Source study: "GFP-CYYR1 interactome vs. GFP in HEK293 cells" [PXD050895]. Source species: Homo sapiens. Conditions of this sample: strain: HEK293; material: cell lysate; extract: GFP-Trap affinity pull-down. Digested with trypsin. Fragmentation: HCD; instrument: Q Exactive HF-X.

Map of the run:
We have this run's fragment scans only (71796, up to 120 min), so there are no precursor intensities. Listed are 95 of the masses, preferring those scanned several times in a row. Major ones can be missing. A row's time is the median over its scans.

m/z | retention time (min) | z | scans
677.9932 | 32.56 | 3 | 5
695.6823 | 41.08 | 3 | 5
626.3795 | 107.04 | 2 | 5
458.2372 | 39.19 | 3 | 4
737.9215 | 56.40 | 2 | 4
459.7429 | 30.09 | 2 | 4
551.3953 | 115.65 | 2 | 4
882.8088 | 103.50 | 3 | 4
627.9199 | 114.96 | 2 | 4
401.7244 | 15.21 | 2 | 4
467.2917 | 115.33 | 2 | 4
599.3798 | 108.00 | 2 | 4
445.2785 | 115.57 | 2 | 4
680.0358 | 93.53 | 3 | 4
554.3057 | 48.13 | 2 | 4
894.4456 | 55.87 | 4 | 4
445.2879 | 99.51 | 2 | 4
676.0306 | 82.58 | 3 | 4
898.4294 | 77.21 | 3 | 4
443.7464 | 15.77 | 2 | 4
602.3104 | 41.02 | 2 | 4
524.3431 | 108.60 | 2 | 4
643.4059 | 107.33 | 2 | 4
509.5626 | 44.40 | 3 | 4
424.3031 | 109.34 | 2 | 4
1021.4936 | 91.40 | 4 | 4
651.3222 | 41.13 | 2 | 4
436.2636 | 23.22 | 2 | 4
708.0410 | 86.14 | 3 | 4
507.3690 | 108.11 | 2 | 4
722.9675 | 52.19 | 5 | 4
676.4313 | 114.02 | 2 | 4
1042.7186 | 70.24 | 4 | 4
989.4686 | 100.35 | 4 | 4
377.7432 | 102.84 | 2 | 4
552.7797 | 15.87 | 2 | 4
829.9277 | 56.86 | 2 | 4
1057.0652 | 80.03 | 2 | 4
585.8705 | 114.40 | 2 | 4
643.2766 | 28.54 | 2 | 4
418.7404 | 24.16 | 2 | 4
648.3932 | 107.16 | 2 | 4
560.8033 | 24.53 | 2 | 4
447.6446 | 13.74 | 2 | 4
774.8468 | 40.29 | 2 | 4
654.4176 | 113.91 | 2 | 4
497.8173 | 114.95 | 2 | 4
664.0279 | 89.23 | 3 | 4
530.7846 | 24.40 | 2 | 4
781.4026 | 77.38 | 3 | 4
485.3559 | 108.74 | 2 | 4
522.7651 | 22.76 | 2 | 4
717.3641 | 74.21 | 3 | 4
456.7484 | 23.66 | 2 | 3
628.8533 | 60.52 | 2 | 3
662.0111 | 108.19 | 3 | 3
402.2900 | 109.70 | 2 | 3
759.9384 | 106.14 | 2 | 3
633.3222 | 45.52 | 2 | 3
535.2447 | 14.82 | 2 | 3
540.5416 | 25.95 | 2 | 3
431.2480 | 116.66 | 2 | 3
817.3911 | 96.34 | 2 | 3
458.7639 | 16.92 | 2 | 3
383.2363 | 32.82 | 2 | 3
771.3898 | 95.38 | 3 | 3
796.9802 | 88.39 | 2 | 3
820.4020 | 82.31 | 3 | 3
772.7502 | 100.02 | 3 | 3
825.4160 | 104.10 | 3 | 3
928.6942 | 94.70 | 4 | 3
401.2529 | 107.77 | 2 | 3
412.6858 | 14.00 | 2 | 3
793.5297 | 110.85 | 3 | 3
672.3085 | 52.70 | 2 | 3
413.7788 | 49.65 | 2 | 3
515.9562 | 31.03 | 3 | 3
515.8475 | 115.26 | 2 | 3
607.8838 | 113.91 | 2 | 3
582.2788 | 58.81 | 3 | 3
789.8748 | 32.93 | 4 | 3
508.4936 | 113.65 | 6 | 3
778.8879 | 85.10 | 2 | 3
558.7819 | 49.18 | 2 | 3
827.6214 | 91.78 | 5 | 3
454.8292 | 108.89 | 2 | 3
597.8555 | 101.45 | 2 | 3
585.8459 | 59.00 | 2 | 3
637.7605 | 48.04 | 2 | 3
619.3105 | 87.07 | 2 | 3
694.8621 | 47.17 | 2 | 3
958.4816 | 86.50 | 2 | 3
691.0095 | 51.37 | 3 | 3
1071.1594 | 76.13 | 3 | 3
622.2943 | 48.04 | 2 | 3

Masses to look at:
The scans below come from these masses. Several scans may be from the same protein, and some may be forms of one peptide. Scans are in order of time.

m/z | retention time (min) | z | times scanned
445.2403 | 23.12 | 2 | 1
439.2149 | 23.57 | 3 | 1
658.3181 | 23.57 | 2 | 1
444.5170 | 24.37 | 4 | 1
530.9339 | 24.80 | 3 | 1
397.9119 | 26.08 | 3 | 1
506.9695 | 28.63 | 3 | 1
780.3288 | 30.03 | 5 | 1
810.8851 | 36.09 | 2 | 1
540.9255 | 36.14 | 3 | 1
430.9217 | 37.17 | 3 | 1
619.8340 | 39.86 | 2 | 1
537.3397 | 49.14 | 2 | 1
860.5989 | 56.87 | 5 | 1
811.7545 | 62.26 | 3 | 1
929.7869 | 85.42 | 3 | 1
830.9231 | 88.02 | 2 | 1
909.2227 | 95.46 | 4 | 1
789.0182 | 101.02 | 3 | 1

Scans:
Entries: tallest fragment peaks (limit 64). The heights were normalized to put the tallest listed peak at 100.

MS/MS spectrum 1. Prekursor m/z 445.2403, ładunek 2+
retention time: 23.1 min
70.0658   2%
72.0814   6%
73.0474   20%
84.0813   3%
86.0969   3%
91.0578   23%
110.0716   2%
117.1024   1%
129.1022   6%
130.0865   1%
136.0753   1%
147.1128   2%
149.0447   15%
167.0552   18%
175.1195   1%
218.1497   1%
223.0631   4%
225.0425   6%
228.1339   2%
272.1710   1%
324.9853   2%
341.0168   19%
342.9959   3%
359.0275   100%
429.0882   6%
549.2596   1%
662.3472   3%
Peak assignments: 175.1195 -> y1 +R, 549.2596 -> y5, 662.3472 -> y6 +L, 228.1339 -> b2 +VQ, 72.0814 -> V immonium, 86.0969 -> L/I immonium
Proposed peptides:
- VQLTEGSR: 0.70
- GIGVSSNGAK: 0.10
- something unlisted: 0.20
More than one peptide fits the precursor and some of the fragments.

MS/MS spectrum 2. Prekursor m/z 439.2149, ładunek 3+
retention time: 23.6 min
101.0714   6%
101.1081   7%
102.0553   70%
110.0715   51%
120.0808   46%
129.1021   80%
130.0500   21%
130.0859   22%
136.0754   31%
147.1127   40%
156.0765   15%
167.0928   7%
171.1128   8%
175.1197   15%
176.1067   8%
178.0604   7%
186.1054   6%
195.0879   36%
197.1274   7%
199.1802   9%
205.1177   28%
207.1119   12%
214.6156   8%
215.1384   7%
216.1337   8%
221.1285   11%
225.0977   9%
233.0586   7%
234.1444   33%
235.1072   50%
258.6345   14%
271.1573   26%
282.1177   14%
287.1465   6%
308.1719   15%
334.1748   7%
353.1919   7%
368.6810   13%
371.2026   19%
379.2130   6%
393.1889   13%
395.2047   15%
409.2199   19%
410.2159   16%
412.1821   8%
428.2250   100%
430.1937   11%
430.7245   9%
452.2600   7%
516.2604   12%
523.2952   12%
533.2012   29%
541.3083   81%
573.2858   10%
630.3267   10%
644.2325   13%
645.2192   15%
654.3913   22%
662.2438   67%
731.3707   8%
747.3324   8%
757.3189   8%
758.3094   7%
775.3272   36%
Peak assignments: 147.1127 -> y1 +K, 234.1444 -> y2 +S, 371.2026 -> y3 +H, 186.1054 -> y3++, 428.2250 -> y4 +G, 214.6156 -> y4++, 541.3083 -> y5 +L, 271.1573 -> y5++, 654.3913 -> y6 +L, 430.1937 -> b4, 533.2012 -> b5 +C, 662.2438 -> b6 +E, 775.3272 -> b7 +L, 129.1021 -> y1-H2O, 130.0859 -> y1-NH3, 216.1337 -> y2-H2O, 353.1919 -> y3-H2O, 410.2159 -> y4-H2O, 523.2952 -> y5-H2O, 412.1821 -> b4-H2O, 644.2325 -> b6-H2O, 645.2192 -> b6-NH3, 757.3189 -> b7-H2O, 101.1081 -> a1, 747.3324 -> a7, 167.0928 -> internal GH-CO, 171.1128 -> internal LG, 195.0879 -> internal GH, 225.0977 -> internal HS, 233.0586 -> internal EC, 282.1177 -> internal GHS, 308.1719 -> internal LGH, 395.2047 -> internal LGHS, 102.0553 -> E immonium, 110.0715 -> H immonium
Proposed peptides:
- KGDECELLGHSK: 0.99

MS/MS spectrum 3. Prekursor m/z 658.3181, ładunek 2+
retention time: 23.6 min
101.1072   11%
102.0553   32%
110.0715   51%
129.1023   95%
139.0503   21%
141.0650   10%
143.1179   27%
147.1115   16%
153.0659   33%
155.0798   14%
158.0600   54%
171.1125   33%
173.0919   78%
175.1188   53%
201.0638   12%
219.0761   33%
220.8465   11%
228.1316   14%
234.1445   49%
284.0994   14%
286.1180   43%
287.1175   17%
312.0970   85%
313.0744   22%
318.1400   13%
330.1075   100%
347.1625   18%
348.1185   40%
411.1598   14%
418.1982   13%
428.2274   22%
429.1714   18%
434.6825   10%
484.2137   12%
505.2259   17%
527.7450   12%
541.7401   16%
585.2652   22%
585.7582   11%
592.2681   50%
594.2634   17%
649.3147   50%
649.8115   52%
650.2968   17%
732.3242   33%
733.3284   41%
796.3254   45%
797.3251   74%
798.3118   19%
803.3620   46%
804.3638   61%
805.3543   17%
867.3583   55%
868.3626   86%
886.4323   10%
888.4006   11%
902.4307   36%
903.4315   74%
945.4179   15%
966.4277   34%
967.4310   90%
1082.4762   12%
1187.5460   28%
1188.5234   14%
Same neutral mass as scan 2, at another charge and at about the same time. Recurring here: scan 2's y1, y2 and y4.
Peak assignments: 147.1115 -> y1 +K, 234.1445 -> y2 +S, 428.2274 -> y4 +GH, 886.4323 -> y8, 1187.5460 -> y11 +GDE, 594.2634 -> y11++, 888.4006 -> b8, 945.4179 -> b9 +G, 1082.4762 -> b10 +H, 541.7401 -> b10++, 585.2652 -> b11++ +S, 585.7582 -> y11-NH3++, 101.1072 -> a1, 649.3147 -> precursor-H2O++, 649.8115 -> precursor-NH3++, 110.0715 -> H immonium
Proposed peptides:
- KGDECELLGHSK: 0.99

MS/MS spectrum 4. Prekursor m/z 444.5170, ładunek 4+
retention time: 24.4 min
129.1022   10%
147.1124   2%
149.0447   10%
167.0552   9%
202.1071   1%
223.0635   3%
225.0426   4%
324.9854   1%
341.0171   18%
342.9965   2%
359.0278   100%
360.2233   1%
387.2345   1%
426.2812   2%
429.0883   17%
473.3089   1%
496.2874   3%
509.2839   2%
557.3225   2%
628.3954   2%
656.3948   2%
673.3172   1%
Peak assignments: 147.1124 -> y1 +K, 509.2839 -> y4 +PHQ, 496.2874 -> y9++, 426.2812 -> b4, 557.3225 -> b5 +M, 656.3948 -> b6 +V, 129.1022 -> y1-H2O, 628.3954 -> a6
Proposed peptides:
- RGLVMVKPGSIKPHQK: 0.90

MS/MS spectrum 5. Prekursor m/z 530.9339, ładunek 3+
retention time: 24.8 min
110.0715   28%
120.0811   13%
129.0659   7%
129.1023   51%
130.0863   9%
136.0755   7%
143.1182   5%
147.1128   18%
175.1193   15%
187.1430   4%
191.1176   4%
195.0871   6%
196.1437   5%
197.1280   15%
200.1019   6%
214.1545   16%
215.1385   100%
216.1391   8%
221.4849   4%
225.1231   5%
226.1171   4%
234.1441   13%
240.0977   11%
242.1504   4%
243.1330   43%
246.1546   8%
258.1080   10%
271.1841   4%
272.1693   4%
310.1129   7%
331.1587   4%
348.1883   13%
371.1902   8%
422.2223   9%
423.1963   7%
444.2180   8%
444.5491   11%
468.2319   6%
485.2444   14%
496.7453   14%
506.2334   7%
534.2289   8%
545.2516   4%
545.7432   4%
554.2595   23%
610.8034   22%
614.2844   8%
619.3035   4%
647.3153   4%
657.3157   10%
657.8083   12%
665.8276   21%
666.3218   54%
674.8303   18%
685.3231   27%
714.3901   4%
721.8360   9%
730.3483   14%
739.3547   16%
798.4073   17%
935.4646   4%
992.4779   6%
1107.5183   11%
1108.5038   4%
Peak assignments: 147.1128 -> y1 +K, 234.1441 -> y2 +S, 348.1883 -> y3 +N, 485.2444 -> y4 +H, 614.2844 -> y5 +E, 685.3231 -> y6 +A, 798.4073 -> y7 +I, 935.4646 -> y8 +H, 468.2319 -> y8++, 992.4779 -> y9 +G, 496.7453 -> y9++, 1107.5183 -> y10 +D, 554.2595 -> y10++, 610.8034 -> y11++ +I, 674.8303 -> y12++ +Q, 739.3547 -> y13++ +E, 243.1330 -> b2 +LE, 371.1902 -> b3 +Q, 129.1023 -> y1-H2O, 130.0863 -> y1-NH3, 331.1587 -> y3-NH3, 545.2516 -> y10-H2O++, 545.7432 -> y10-NH3++, 665.8276 -> y12-H2O++, 666.3218 -> y12-NH3++, 730.3483 -> y13-H2O++, 225.1231 -> b2-H2O, 215.1385 -> a2, 195.0871 -> internal GH, 214.1545 -> internal QI-CO, 240.0977 -> internal EQ-H2O, 242.1504 -> internal QI, 258.1080 -> internal EQ, 310.1129 -> internal DGH, 423.1963 -> internal IDGH, 110.0715 -> H immonium
Proposed peptides:
- LEQIDGHIAEHNSK: 0.99

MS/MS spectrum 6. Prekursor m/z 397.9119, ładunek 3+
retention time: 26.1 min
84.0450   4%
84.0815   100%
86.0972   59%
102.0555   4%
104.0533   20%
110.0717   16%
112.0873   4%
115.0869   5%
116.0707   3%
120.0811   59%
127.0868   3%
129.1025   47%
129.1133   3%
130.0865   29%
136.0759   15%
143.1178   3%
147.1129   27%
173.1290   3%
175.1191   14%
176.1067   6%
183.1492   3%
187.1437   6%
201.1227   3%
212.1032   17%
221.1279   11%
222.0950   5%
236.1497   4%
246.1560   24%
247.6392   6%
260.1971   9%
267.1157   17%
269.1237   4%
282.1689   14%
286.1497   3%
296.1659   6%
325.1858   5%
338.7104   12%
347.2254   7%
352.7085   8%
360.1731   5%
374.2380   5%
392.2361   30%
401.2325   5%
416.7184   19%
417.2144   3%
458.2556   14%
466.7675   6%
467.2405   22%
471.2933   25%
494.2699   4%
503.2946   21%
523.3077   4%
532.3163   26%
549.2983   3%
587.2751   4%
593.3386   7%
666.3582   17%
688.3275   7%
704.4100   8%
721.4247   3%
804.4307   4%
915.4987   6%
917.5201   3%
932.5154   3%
Peak assignments: 147.1129 -> y1 +K, 260.1971 -> y2 +L, 374.2380 -> y3 +N, 471.2933 -> y4 +P, 236.1497 -> y4++, 532.3163 -> y9++, 721.4247 -> b6, 932.5154 -> b8 +PN, 466.7675 -> b8++, 523.3077 -> b9++ +L, 129.1025 -> y1-H2O, 130.0865 -> y1-NH3, 494.2699 -> b4-NH3, 247.6392 -> b4-NH3++, 296.1659 -> b5-NH3++, 704.4100 -> b6-NH3, 352.7085 -> b6-NH3++, 401.2325 -> b7-NH3++, 915.4987 -> b8-NH3, 458.2556 -> b8-NH3++, 392.2361 -> precursor-NH3+++, 325.1858 -> internal LPN, 84.0450 -> E-H2O immonium, 84.0815 -> K-NH3 immonium, 86.0972 -> L/I immonium, 102.0555 -> E immonium, 112.0873 -> R-NH3 immonium, 129.1133 -> R immonium
Proposed peptides:
- KERPPLPNLK: 0.99

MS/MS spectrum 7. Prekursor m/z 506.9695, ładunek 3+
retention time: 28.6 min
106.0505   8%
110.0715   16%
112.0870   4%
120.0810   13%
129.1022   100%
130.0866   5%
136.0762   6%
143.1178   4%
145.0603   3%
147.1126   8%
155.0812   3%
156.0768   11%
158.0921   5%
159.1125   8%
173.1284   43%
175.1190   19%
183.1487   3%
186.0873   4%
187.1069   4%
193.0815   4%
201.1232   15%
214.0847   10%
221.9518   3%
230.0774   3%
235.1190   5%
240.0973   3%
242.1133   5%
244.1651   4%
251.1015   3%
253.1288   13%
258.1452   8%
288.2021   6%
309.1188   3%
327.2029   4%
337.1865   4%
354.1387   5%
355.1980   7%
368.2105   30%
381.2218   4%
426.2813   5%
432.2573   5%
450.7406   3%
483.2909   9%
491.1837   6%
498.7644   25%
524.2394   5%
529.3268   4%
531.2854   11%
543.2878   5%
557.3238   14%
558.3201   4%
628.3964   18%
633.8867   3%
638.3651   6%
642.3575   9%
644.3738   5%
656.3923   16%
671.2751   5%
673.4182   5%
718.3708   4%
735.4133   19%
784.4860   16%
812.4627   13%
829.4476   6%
Relative to scan 4, the neutral mass is about 256.15 Da lighter. Shared peaks include scan 4's b4, b5 and b6. Moved by the same mass, divided by the ion's charge: scan 4's y4 to 253.1288 (y2 here), y9++ to 368.2105 (y7++ here).
Peak assignments: 156.0768 -> y1 +H, 253.1288 -> y2 +P, 381.2218 -> y3 +K, 638.3651 -> y6 +GSI, 735.4133 -> y7 +P, 368.2105 -> y7++, 432.2573 -> y8++ +K, 426.2813 -> b4, 557.3238 -> b5 +M, 656.3923 -> b6 +V, 784.4860 -> b7 +K, 633.8867 -> b12++, 235.1190 -> y2-H2O, 673.4182 -> b13-H2O++, 529.3268 -> a5, 628.3964 -> a6, 242.1133 -> internal PGS, 258.1452 -> internal GSI, 355.1980 -> internal PGSI, 483.2909 -> internal PGSIK, 110.0715 -> H immonium, 112.0870 -> R-NH3 immonium
Proposed peptides:
- RGLVMVKPGSIKPH: 0.99

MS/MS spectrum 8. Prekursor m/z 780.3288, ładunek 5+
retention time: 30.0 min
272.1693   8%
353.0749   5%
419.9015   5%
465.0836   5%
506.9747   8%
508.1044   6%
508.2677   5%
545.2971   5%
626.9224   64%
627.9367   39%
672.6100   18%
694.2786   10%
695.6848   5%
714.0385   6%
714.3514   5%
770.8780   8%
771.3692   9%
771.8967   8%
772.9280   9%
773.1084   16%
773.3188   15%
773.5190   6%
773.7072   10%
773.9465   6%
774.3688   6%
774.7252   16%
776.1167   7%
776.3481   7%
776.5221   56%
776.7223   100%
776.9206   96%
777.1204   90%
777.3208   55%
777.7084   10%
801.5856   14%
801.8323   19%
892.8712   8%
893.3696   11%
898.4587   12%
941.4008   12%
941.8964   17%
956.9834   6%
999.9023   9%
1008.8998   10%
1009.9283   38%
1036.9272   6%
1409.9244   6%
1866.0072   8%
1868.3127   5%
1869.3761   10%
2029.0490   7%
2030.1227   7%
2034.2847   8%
Peak assignments: no assignments
Proposed peptides: not identified

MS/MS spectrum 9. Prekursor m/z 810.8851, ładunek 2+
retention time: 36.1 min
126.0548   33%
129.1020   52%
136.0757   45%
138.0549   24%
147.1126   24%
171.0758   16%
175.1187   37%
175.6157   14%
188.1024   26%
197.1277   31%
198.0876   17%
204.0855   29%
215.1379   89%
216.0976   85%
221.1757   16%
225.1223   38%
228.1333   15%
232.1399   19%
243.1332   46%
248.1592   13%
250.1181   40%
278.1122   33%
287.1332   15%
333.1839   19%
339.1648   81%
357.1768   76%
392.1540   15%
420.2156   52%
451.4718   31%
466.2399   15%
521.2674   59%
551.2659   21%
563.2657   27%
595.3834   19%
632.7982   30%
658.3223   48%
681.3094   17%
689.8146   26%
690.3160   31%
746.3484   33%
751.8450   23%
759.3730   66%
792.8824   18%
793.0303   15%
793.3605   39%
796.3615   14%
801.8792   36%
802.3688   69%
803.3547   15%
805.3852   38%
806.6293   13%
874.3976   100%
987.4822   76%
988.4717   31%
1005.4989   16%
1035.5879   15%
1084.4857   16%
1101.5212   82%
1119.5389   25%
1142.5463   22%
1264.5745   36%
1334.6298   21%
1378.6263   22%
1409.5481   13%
Peak assignments: 175.1187 -> y1 +R, 232.1399 -> y2 +G, 333.1839 -> y3 +T, 420.2156 -> y4 +S, 521.2674 -> y5 +T, 658.3223 -> y6 +H, 759.3730 -> y7 +T, 874.3976 -> y8 +D, 987.4822 -> y9 +L, 1101.5212 -> y10 +N, 551.2659 -> y10++, 1264.5745 -> y11 +Y, 632.7982 -> y11++, 1378.6263 -> y12 +N, 689.8146 -> y12++, 746.3484 -> y13++ +L, 243.1332 -> b2 +EL, 357.1768 -> b3 +N, 1084.4857 -> y10-NH3, 681.3094 -> y12-NH3++, 225.1223 -> b2-H2O, 339.1648 -> b3-H2O, 215.1379 -> a2, 801.8792 -> precursor-H2O++, 802.3688 -> precursor-NH3++, 228.1333 -> internal LN, 250.1181 -> internal NY-CO, 278.1122 -> internal NY, 392.1540 -> internal NYN, 136.0757 -> Y immonium, 690.3160 -> y12++ isotope
Proposed peptides:
- ELNYNLDTHTSTGR: 0.99

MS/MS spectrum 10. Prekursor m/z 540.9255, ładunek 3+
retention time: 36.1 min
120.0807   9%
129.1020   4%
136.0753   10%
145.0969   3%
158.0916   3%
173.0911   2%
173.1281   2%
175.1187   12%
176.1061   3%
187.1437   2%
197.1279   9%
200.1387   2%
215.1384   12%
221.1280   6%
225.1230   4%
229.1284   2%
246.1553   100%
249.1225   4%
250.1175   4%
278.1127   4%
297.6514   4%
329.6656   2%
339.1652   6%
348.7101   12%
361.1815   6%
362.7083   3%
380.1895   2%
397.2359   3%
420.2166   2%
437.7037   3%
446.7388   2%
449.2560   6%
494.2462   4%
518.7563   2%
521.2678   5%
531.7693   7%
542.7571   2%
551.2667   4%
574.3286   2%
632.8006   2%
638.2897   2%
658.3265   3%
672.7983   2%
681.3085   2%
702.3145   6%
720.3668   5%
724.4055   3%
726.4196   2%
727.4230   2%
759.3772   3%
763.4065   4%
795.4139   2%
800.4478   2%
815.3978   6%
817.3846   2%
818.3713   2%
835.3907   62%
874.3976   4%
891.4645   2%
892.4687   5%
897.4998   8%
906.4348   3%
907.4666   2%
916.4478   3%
The same neutral mass as scan 9, in a different charge state and at about the same time. The peaks in common include that scan's y1, y4, y5, y6, y7, y8, y10++ and y11++.
Peak assignments: 175.1187 -> y1 +R, 420.2166 -> y4 +STG, 521.2678 -> y5 +T, 658.3265 -> y6 +H, 329.6656 -> y6++, 759.3772 -> y7 +T, 380.1895 -> y7++, 874.3976 -> y8 +D, 437.7037 -> y8++, 494.2462 -> y9++ +L, 551.2667 -> y10++ +N, 632.8006 -> y11++ +Y, 158.0916 -> y1-NH3, 542.7571 -> y10-NH3++, 681.3085 -> y12-NH3++, 225.1230 -> b2-H2O, 339.1652 -> b3-H2O, 215.1384 -> a2, 136.0753 -> Y immonium
Proposed peptides:
- ELNYNLDTHTSTGR: 0.99

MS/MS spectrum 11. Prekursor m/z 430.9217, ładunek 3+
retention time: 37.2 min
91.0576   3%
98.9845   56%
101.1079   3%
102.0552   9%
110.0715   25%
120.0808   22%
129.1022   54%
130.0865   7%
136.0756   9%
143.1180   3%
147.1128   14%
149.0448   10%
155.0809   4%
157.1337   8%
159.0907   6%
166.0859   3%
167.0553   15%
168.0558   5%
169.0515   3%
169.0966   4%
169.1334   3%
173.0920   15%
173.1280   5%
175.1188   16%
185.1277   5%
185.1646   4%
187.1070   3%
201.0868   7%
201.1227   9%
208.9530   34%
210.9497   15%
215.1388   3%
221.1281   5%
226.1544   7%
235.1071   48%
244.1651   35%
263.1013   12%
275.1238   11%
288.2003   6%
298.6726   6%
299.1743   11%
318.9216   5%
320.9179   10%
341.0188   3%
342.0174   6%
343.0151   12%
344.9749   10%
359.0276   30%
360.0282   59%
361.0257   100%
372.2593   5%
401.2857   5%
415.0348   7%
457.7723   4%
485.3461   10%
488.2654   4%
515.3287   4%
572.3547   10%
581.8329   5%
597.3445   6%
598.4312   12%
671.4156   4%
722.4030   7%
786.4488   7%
Peak assignments: 175.1188 -> y1 +R, 288.2003 -> y2 +L, 401.2857 -> y3 +L, 515.3287 -> y4 +N, 572.3547 -> y5 +G, 671.4156 -> y6 +V, 786.4488 -> y7 +D, 457.7723 -> y8++ +K, 581.8329 -> y10++ +TF, 101.1079 -> a1, 120.0808 -> F immonium
Proposed peptides:
- KTFKDVGNLLR: 0.90

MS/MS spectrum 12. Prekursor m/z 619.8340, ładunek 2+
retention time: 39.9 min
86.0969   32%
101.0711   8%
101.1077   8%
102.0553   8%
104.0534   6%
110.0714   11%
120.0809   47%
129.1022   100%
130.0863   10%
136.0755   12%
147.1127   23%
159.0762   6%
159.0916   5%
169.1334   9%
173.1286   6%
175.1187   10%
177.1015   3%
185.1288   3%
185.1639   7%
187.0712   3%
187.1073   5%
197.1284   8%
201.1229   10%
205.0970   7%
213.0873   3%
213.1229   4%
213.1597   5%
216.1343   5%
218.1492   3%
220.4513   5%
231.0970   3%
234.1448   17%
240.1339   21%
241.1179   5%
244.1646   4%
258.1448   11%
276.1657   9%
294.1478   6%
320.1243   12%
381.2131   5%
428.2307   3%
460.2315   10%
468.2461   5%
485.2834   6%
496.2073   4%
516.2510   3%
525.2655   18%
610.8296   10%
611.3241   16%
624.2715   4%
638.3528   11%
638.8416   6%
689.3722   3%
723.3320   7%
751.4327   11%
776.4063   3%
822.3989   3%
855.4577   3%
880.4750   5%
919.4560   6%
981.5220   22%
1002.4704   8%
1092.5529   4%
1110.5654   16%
Peak assignments: 147.1127 -> y1 +K, 234.1448 -> y2 +S, 381.2131 -> y3 +F, 468.2461 -> y4 +S, 525.2655 -> y5 +G, 638.3528 -> y6 +L, 751.4327 -> y7 +L, 880.4750 -> y8 +E, 981.5220 -> y9 +T, 1110.5654 -> y10 +E, 258.1448 -> b2 +KE, 1092.5529 -> b10, 129.1022 -> y1-H2O, 130.0863 -> y1-NH3, 216.1343 -> y2-H2O, 240.1339 -> b2-H2O, 241.1179 -> b2-NH3, 101.1077 -> a1, 610.8296 -> precursor-H2O++, 611.3241 -> precursor-NH3++, 213.0873 -> internal ET-H2O, 231.0970 -> internal ET, 86.0969 -> L/I immonium, 102.0553 -> E immonium, 120.0809 -> F immonium
Proposed peptides:
- KETELLGSFSK: 0.99
Probably mixed in: FGDPVVQSDM(ox)K (2+), giving 205.0970 -> b2, 294.1478 -> y2, 320.1243 -> b3, 496.2073 -> y4, 723.3320 -> y6, 822.3989 -> y7, 919.4560 -> y8

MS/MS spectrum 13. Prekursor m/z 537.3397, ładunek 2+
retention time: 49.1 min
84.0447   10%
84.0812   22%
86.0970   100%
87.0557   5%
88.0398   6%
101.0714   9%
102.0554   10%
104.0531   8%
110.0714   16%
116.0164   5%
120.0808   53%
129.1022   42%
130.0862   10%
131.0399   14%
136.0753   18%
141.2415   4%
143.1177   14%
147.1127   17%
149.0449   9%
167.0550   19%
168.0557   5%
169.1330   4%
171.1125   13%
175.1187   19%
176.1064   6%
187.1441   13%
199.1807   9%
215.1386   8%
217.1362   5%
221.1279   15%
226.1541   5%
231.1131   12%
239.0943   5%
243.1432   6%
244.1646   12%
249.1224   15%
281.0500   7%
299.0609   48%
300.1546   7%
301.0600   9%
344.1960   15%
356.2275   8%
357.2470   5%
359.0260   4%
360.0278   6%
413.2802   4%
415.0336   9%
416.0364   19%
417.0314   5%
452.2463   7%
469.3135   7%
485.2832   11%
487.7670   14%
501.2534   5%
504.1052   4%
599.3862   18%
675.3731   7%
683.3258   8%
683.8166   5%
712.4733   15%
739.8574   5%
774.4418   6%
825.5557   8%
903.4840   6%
Peak assignments: 147.1127 -> y1 +K, 244.1646 -> y2 +P, 357.2470 -> y3 +L, 599.3862 -> y6 +GGK, 712.4733 -> y7 +L, 825.5557 -> y8 +I, 413.2802 -> y8++, 249.1224 -> b2 +FT, 129.1022 -> y1-H2O, 130.0862 -> y1-NH3, 226.1541 -> y2-H2O, 231.1131 -> b2-H2O, 344.1960 -> b3-H2O, 221.1279 -> a2, 243.1432 -> internal GGK, 356.2275 -> internal LGGK, 84.0812 -> K-NH3 immonium, 86.0970 -> L/I immonium, 120.0808 -> F immonium
Proposed peptides:
- FTILGGKLPK: 0.99

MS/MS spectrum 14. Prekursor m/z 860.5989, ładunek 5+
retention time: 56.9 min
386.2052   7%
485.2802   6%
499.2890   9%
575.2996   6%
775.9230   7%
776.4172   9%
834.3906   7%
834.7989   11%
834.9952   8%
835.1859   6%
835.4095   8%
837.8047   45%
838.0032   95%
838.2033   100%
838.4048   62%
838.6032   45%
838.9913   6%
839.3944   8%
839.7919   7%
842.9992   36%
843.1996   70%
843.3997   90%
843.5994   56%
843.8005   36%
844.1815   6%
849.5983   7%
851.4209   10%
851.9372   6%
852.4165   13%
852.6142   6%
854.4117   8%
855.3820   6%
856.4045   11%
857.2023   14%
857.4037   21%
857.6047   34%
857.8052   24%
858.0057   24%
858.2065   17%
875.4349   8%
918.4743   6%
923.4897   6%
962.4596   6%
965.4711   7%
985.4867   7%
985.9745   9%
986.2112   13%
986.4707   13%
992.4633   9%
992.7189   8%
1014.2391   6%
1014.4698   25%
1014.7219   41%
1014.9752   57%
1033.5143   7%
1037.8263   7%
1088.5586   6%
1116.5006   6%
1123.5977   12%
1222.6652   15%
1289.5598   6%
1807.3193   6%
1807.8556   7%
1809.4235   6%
Peak assignments: no assignments
Proposed peptides: no reliable match

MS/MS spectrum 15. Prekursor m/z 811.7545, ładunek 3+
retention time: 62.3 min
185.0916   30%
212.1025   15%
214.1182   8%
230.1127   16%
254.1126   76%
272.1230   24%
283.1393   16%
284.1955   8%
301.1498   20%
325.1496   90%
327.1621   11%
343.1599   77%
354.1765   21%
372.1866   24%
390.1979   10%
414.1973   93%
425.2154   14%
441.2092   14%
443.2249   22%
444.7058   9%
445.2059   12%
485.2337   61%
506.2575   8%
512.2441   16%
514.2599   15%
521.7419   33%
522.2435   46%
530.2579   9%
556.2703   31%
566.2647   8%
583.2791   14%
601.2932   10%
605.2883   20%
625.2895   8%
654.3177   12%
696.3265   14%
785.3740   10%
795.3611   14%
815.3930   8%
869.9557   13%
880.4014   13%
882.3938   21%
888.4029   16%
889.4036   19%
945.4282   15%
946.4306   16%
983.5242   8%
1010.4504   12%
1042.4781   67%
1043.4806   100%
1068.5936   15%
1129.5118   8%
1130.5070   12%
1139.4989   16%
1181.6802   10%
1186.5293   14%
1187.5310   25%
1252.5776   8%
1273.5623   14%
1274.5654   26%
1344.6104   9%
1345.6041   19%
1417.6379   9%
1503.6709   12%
Peak assignments: 506.2575 -> y6, 795.3611 -> y9 +GTM, 882.3938 -> y10 +S, 1010.4504 -> y11 +Q, 1139.4989 -> y12 +E, 1252.5776 -> y13 +I, 1068.5936 -> b9, 1181.6802 -> b10 +I
Proposed peptides:
- WRVVTLQGQIIEQSGTMTGGGSK: 0.90

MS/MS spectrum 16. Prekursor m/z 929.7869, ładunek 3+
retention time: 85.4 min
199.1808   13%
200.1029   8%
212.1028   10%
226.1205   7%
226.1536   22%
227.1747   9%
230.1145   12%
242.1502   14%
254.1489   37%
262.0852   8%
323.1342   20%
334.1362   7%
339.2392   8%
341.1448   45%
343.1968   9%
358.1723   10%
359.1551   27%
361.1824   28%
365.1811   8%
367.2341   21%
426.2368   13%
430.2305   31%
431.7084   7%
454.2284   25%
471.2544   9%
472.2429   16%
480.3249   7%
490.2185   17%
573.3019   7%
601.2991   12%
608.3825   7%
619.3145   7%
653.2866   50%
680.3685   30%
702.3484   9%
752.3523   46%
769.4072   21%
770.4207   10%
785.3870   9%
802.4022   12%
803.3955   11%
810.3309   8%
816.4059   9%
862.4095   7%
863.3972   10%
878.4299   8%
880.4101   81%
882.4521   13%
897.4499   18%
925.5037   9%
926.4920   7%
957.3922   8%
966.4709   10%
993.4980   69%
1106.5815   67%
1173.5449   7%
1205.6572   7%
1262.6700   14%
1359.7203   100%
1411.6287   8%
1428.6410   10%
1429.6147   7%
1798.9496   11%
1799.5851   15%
Peak assignments: 802.4022 -> y7, 1173.5449 -> y11, 993.4980 -> y19++, 262.0852 -> b2 +NM(ox), 897.4499 -> b9-H2O
Proposed peptides:
- NM(ox)ITGTAPLDGCILVVAANDGPM(ox)PQTR: 0.45
- something unlisted: 0.55

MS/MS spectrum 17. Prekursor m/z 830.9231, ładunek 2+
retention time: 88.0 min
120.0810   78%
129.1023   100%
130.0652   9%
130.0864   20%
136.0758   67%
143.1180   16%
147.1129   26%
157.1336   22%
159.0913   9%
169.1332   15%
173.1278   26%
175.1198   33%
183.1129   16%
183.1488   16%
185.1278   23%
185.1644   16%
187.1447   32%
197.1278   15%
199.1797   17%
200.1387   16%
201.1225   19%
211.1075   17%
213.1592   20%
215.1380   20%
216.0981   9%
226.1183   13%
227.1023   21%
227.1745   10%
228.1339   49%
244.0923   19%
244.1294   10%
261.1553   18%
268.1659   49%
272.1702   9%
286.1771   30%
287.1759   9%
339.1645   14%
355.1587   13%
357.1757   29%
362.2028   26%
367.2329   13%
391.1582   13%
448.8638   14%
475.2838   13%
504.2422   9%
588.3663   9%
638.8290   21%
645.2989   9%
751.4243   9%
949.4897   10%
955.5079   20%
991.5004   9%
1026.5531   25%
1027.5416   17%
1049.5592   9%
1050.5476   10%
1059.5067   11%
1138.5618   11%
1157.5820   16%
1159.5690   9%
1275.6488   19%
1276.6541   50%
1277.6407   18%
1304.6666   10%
Peak assignments: 147.1129 -> y1 +K, 261.1553 -> y2 +N, 362.2028 -> y3 +T, 475.2838 -> y4 +I, 588.3663 -> y5 +I, 751.4243 -> y6 +Y, 955.5079 -> y8 +GF, 1026.5531 -> y9 +A, 1157.5820 -> y10 +M, 1304.6666 -> y11 +F, 228.1339 -> b2 +LN, 357.1757 -> b3 +E, 504.2422 -> b4 +F, 129.1023 -> y1-H2O, 130.0864 -> y1-NH3, 244.1294 -> y2-NH3, 211.1075 -> b2-NH3, 339.1645 -> b3-H2O, 200.1387 -> a2, 391.1582 -> internal NEF, 120.0810 -> F immonium, 136.0758 -> Y immonium
Proposed peptides:
- LNEFMAGFYIITNK: 0.99

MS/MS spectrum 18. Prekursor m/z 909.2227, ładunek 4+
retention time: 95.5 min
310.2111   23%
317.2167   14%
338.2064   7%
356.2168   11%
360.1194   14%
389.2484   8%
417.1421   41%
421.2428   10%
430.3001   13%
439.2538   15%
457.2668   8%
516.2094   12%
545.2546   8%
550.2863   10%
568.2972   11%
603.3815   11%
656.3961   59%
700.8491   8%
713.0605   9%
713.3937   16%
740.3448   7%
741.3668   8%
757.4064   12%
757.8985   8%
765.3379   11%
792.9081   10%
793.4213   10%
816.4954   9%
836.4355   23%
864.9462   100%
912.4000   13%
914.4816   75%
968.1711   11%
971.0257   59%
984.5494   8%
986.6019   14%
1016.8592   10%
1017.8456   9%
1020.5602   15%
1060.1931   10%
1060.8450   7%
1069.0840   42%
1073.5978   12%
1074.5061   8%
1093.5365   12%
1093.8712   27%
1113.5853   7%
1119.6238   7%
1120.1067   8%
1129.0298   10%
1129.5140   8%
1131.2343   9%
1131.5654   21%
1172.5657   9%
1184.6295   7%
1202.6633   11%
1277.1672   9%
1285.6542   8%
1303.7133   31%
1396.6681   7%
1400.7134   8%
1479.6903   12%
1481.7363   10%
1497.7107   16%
Peak assignments: 317.2167 -> y3 +GLK, 430.3001 -> y4 +L, 656.3961 -> y6 +PE, 984.5494 -> y9 +GRD, 1113.5853 -> y10 +E, 1400.7134 -> y13 +CAL, 757.4064 -> y14++ +L, 836.4355 -> y16++ +SA, 864.9462 -> y17++ +G, 914.4816 -> y18++ +V, 971.0257 -> y19++ +I, 1020.5602 -> y20++ +V, 1069.0840 -> y21++ +P, 713.0605 -> y21+++, 1119.6238 -> y22++ +T, 1277.1672 -> y25++ +GEE, 1016.8592 -> y29+++, 1131.2343 -> y32+++ +LTE, 356.2168 -> b3 +ELL, 457.2668 -> b4 +T, 1396.6681 -> b12, 1497.7107 -> b13 +T, 338.2064 -> b3-H2O, 439.2538 -> b4-H2O, 568.2972 -> b5-H2O, 1479.6903 -> b13-H2O, 740.3448 -> b13-H2O++, 310.2111 -> internal PVI, 713.3937 -> y21+++ isotope, 1131.5654 -> y32+++ isotope
Proposed peptides:
- ELLTEFGYKGEETPVIVGSALCALEGRDPELGLK: 0.99

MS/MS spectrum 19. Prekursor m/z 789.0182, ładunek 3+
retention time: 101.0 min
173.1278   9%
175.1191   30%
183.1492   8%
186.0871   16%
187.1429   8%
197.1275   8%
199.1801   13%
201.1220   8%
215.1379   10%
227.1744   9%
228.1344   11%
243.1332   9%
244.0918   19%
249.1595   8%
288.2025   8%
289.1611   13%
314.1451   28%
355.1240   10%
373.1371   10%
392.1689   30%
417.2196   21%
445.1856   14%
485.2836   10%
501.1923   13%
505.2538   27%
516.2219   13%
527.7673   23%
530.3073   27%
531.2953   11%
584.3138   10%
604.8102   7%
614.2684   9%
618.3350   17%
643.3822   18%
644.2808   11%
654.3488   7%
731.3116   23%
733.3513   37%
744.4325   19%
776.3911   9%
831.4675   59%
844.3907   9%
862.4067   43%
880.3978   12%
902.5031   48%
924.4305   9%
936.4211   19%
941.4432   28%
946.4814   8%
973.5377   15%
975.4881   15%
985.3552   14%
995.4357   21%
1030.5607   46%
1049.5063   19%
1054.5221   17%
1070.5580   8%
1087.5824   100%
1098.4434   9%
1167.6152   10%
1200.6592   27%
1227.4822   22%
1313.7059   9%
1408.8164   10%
Peak assignments: 175.1191 -> y1 +R, 392.1689 -> y4 +GCG, 505.2538 -> y5 +I, 618.3350 -> y6 +I, 733.3513 -> y7 +D, 862.4067 -> y8 +E, 975.4881 -> y9 +L, 186.0871 -> b2 +GQ, 985.3552 -> b9, 1098.4434 -> b10 +L, 1227.4822 -> b11 +E, 844.3907 -> y8-H2O
Proposed peptides:
- GQTEHDEGMLEYLEDIIGCGR: 0.98
Probably mixed in: NAQMAQSPILLLGGAASTLLQNR (3+), giving 289.1611 -> y2, 314.1451 -> b3, 417.2196 -> y3, 445.1856 -> b4, 516.2219 -> b5, 643.3822 -> y5, 644.2808 -> b6, 731.3116 -> b7, 744.4325 -> y6, 831.4675 -> y7, 902.5031 -> y8, 941.4432 -> b9, 973.5377 -> y9, 1030.5607 -> y10, 1087.5824 -> y11, 1167.6152 -> b11, 1200.6592 -> y12

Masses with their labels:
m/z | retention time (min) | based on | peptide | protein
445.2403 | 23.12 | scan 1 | VQLTEGSR (uncertain) | DIAPH3, if the peptide is right
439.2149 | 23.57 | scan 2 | KGDECELLGHSK | TUFM
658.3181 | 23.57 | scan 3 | KGDECELLGHSK | TUFM
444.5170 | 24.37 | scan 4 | RGLVMVKPGSIKPHQK | TUFM
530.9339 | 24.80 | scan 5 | LEQIDGHIAEHNSK | SMC4
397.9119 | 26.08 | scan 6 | KERPPLPNLK | DIAPH3
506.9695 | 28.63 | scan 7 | RGLVMVKPGSIKPH | TUFM
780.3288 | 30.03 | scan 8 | unassigned | -
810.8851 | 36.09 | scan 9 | ELNYNLDTHTSTGR | DIAPH3
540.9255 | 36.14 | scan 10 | ELNYNLDTHTSTGR | DIAPH3
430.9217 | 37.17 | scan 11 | KTFKDVGNLLR | SMC4
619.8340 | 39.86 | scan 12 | KETELLGSFSK | DIAPH3
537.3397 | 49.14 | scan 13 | FTILGGKLPK | YME1L1
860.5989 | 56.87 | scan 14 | unassigned | -
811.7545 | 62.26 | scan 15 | WRVVTLQGQIIEQSGTMTGGGSK | SMC4
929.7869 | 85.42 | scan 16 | NM(ox)ITGTAPLDGCILVVAANDGPM(ox)PQTR (only a guess) | TUFM, if the peptide is right
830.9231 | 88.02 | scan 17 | LNEFMAGFYIITNK | SMC4
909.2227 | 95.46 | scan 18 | ELLTEFGYKGEETPVIVGSALCALEGRDPELGLK | TUFM
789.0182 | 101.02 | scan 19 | GQTEHDEGMLEYLEDIIGCGR | SMC4

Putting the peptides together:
- Scans 2, 3, 4, 7 and 18: 4 peptides of Elongation factor Tu, mitochondrial (TUFM, P49411). These scans cover residues 204-237, 289-300 and 339-354 of its 455 residues. Scan 16 may belong here too.
- Scans 5, 11, 15, 17 and 19: 5 peptides of Structural maintenance of chromosomes protein 4 (SMC4, Q9NTJ3). These scans cover residues 204-214, 242-262, 735-757, 1018-1031 and 1132-1145 of its 1288 residues.
- Scans 6, 9, 10 and 12: 3 peptides of Protein diaphanous homolog 3 (DIAPH3, Q9NSV4). These scans cover residues 85-94, 1135-1148 and 1166-1176 of its 1193 residues. Scan 1 may belong here too.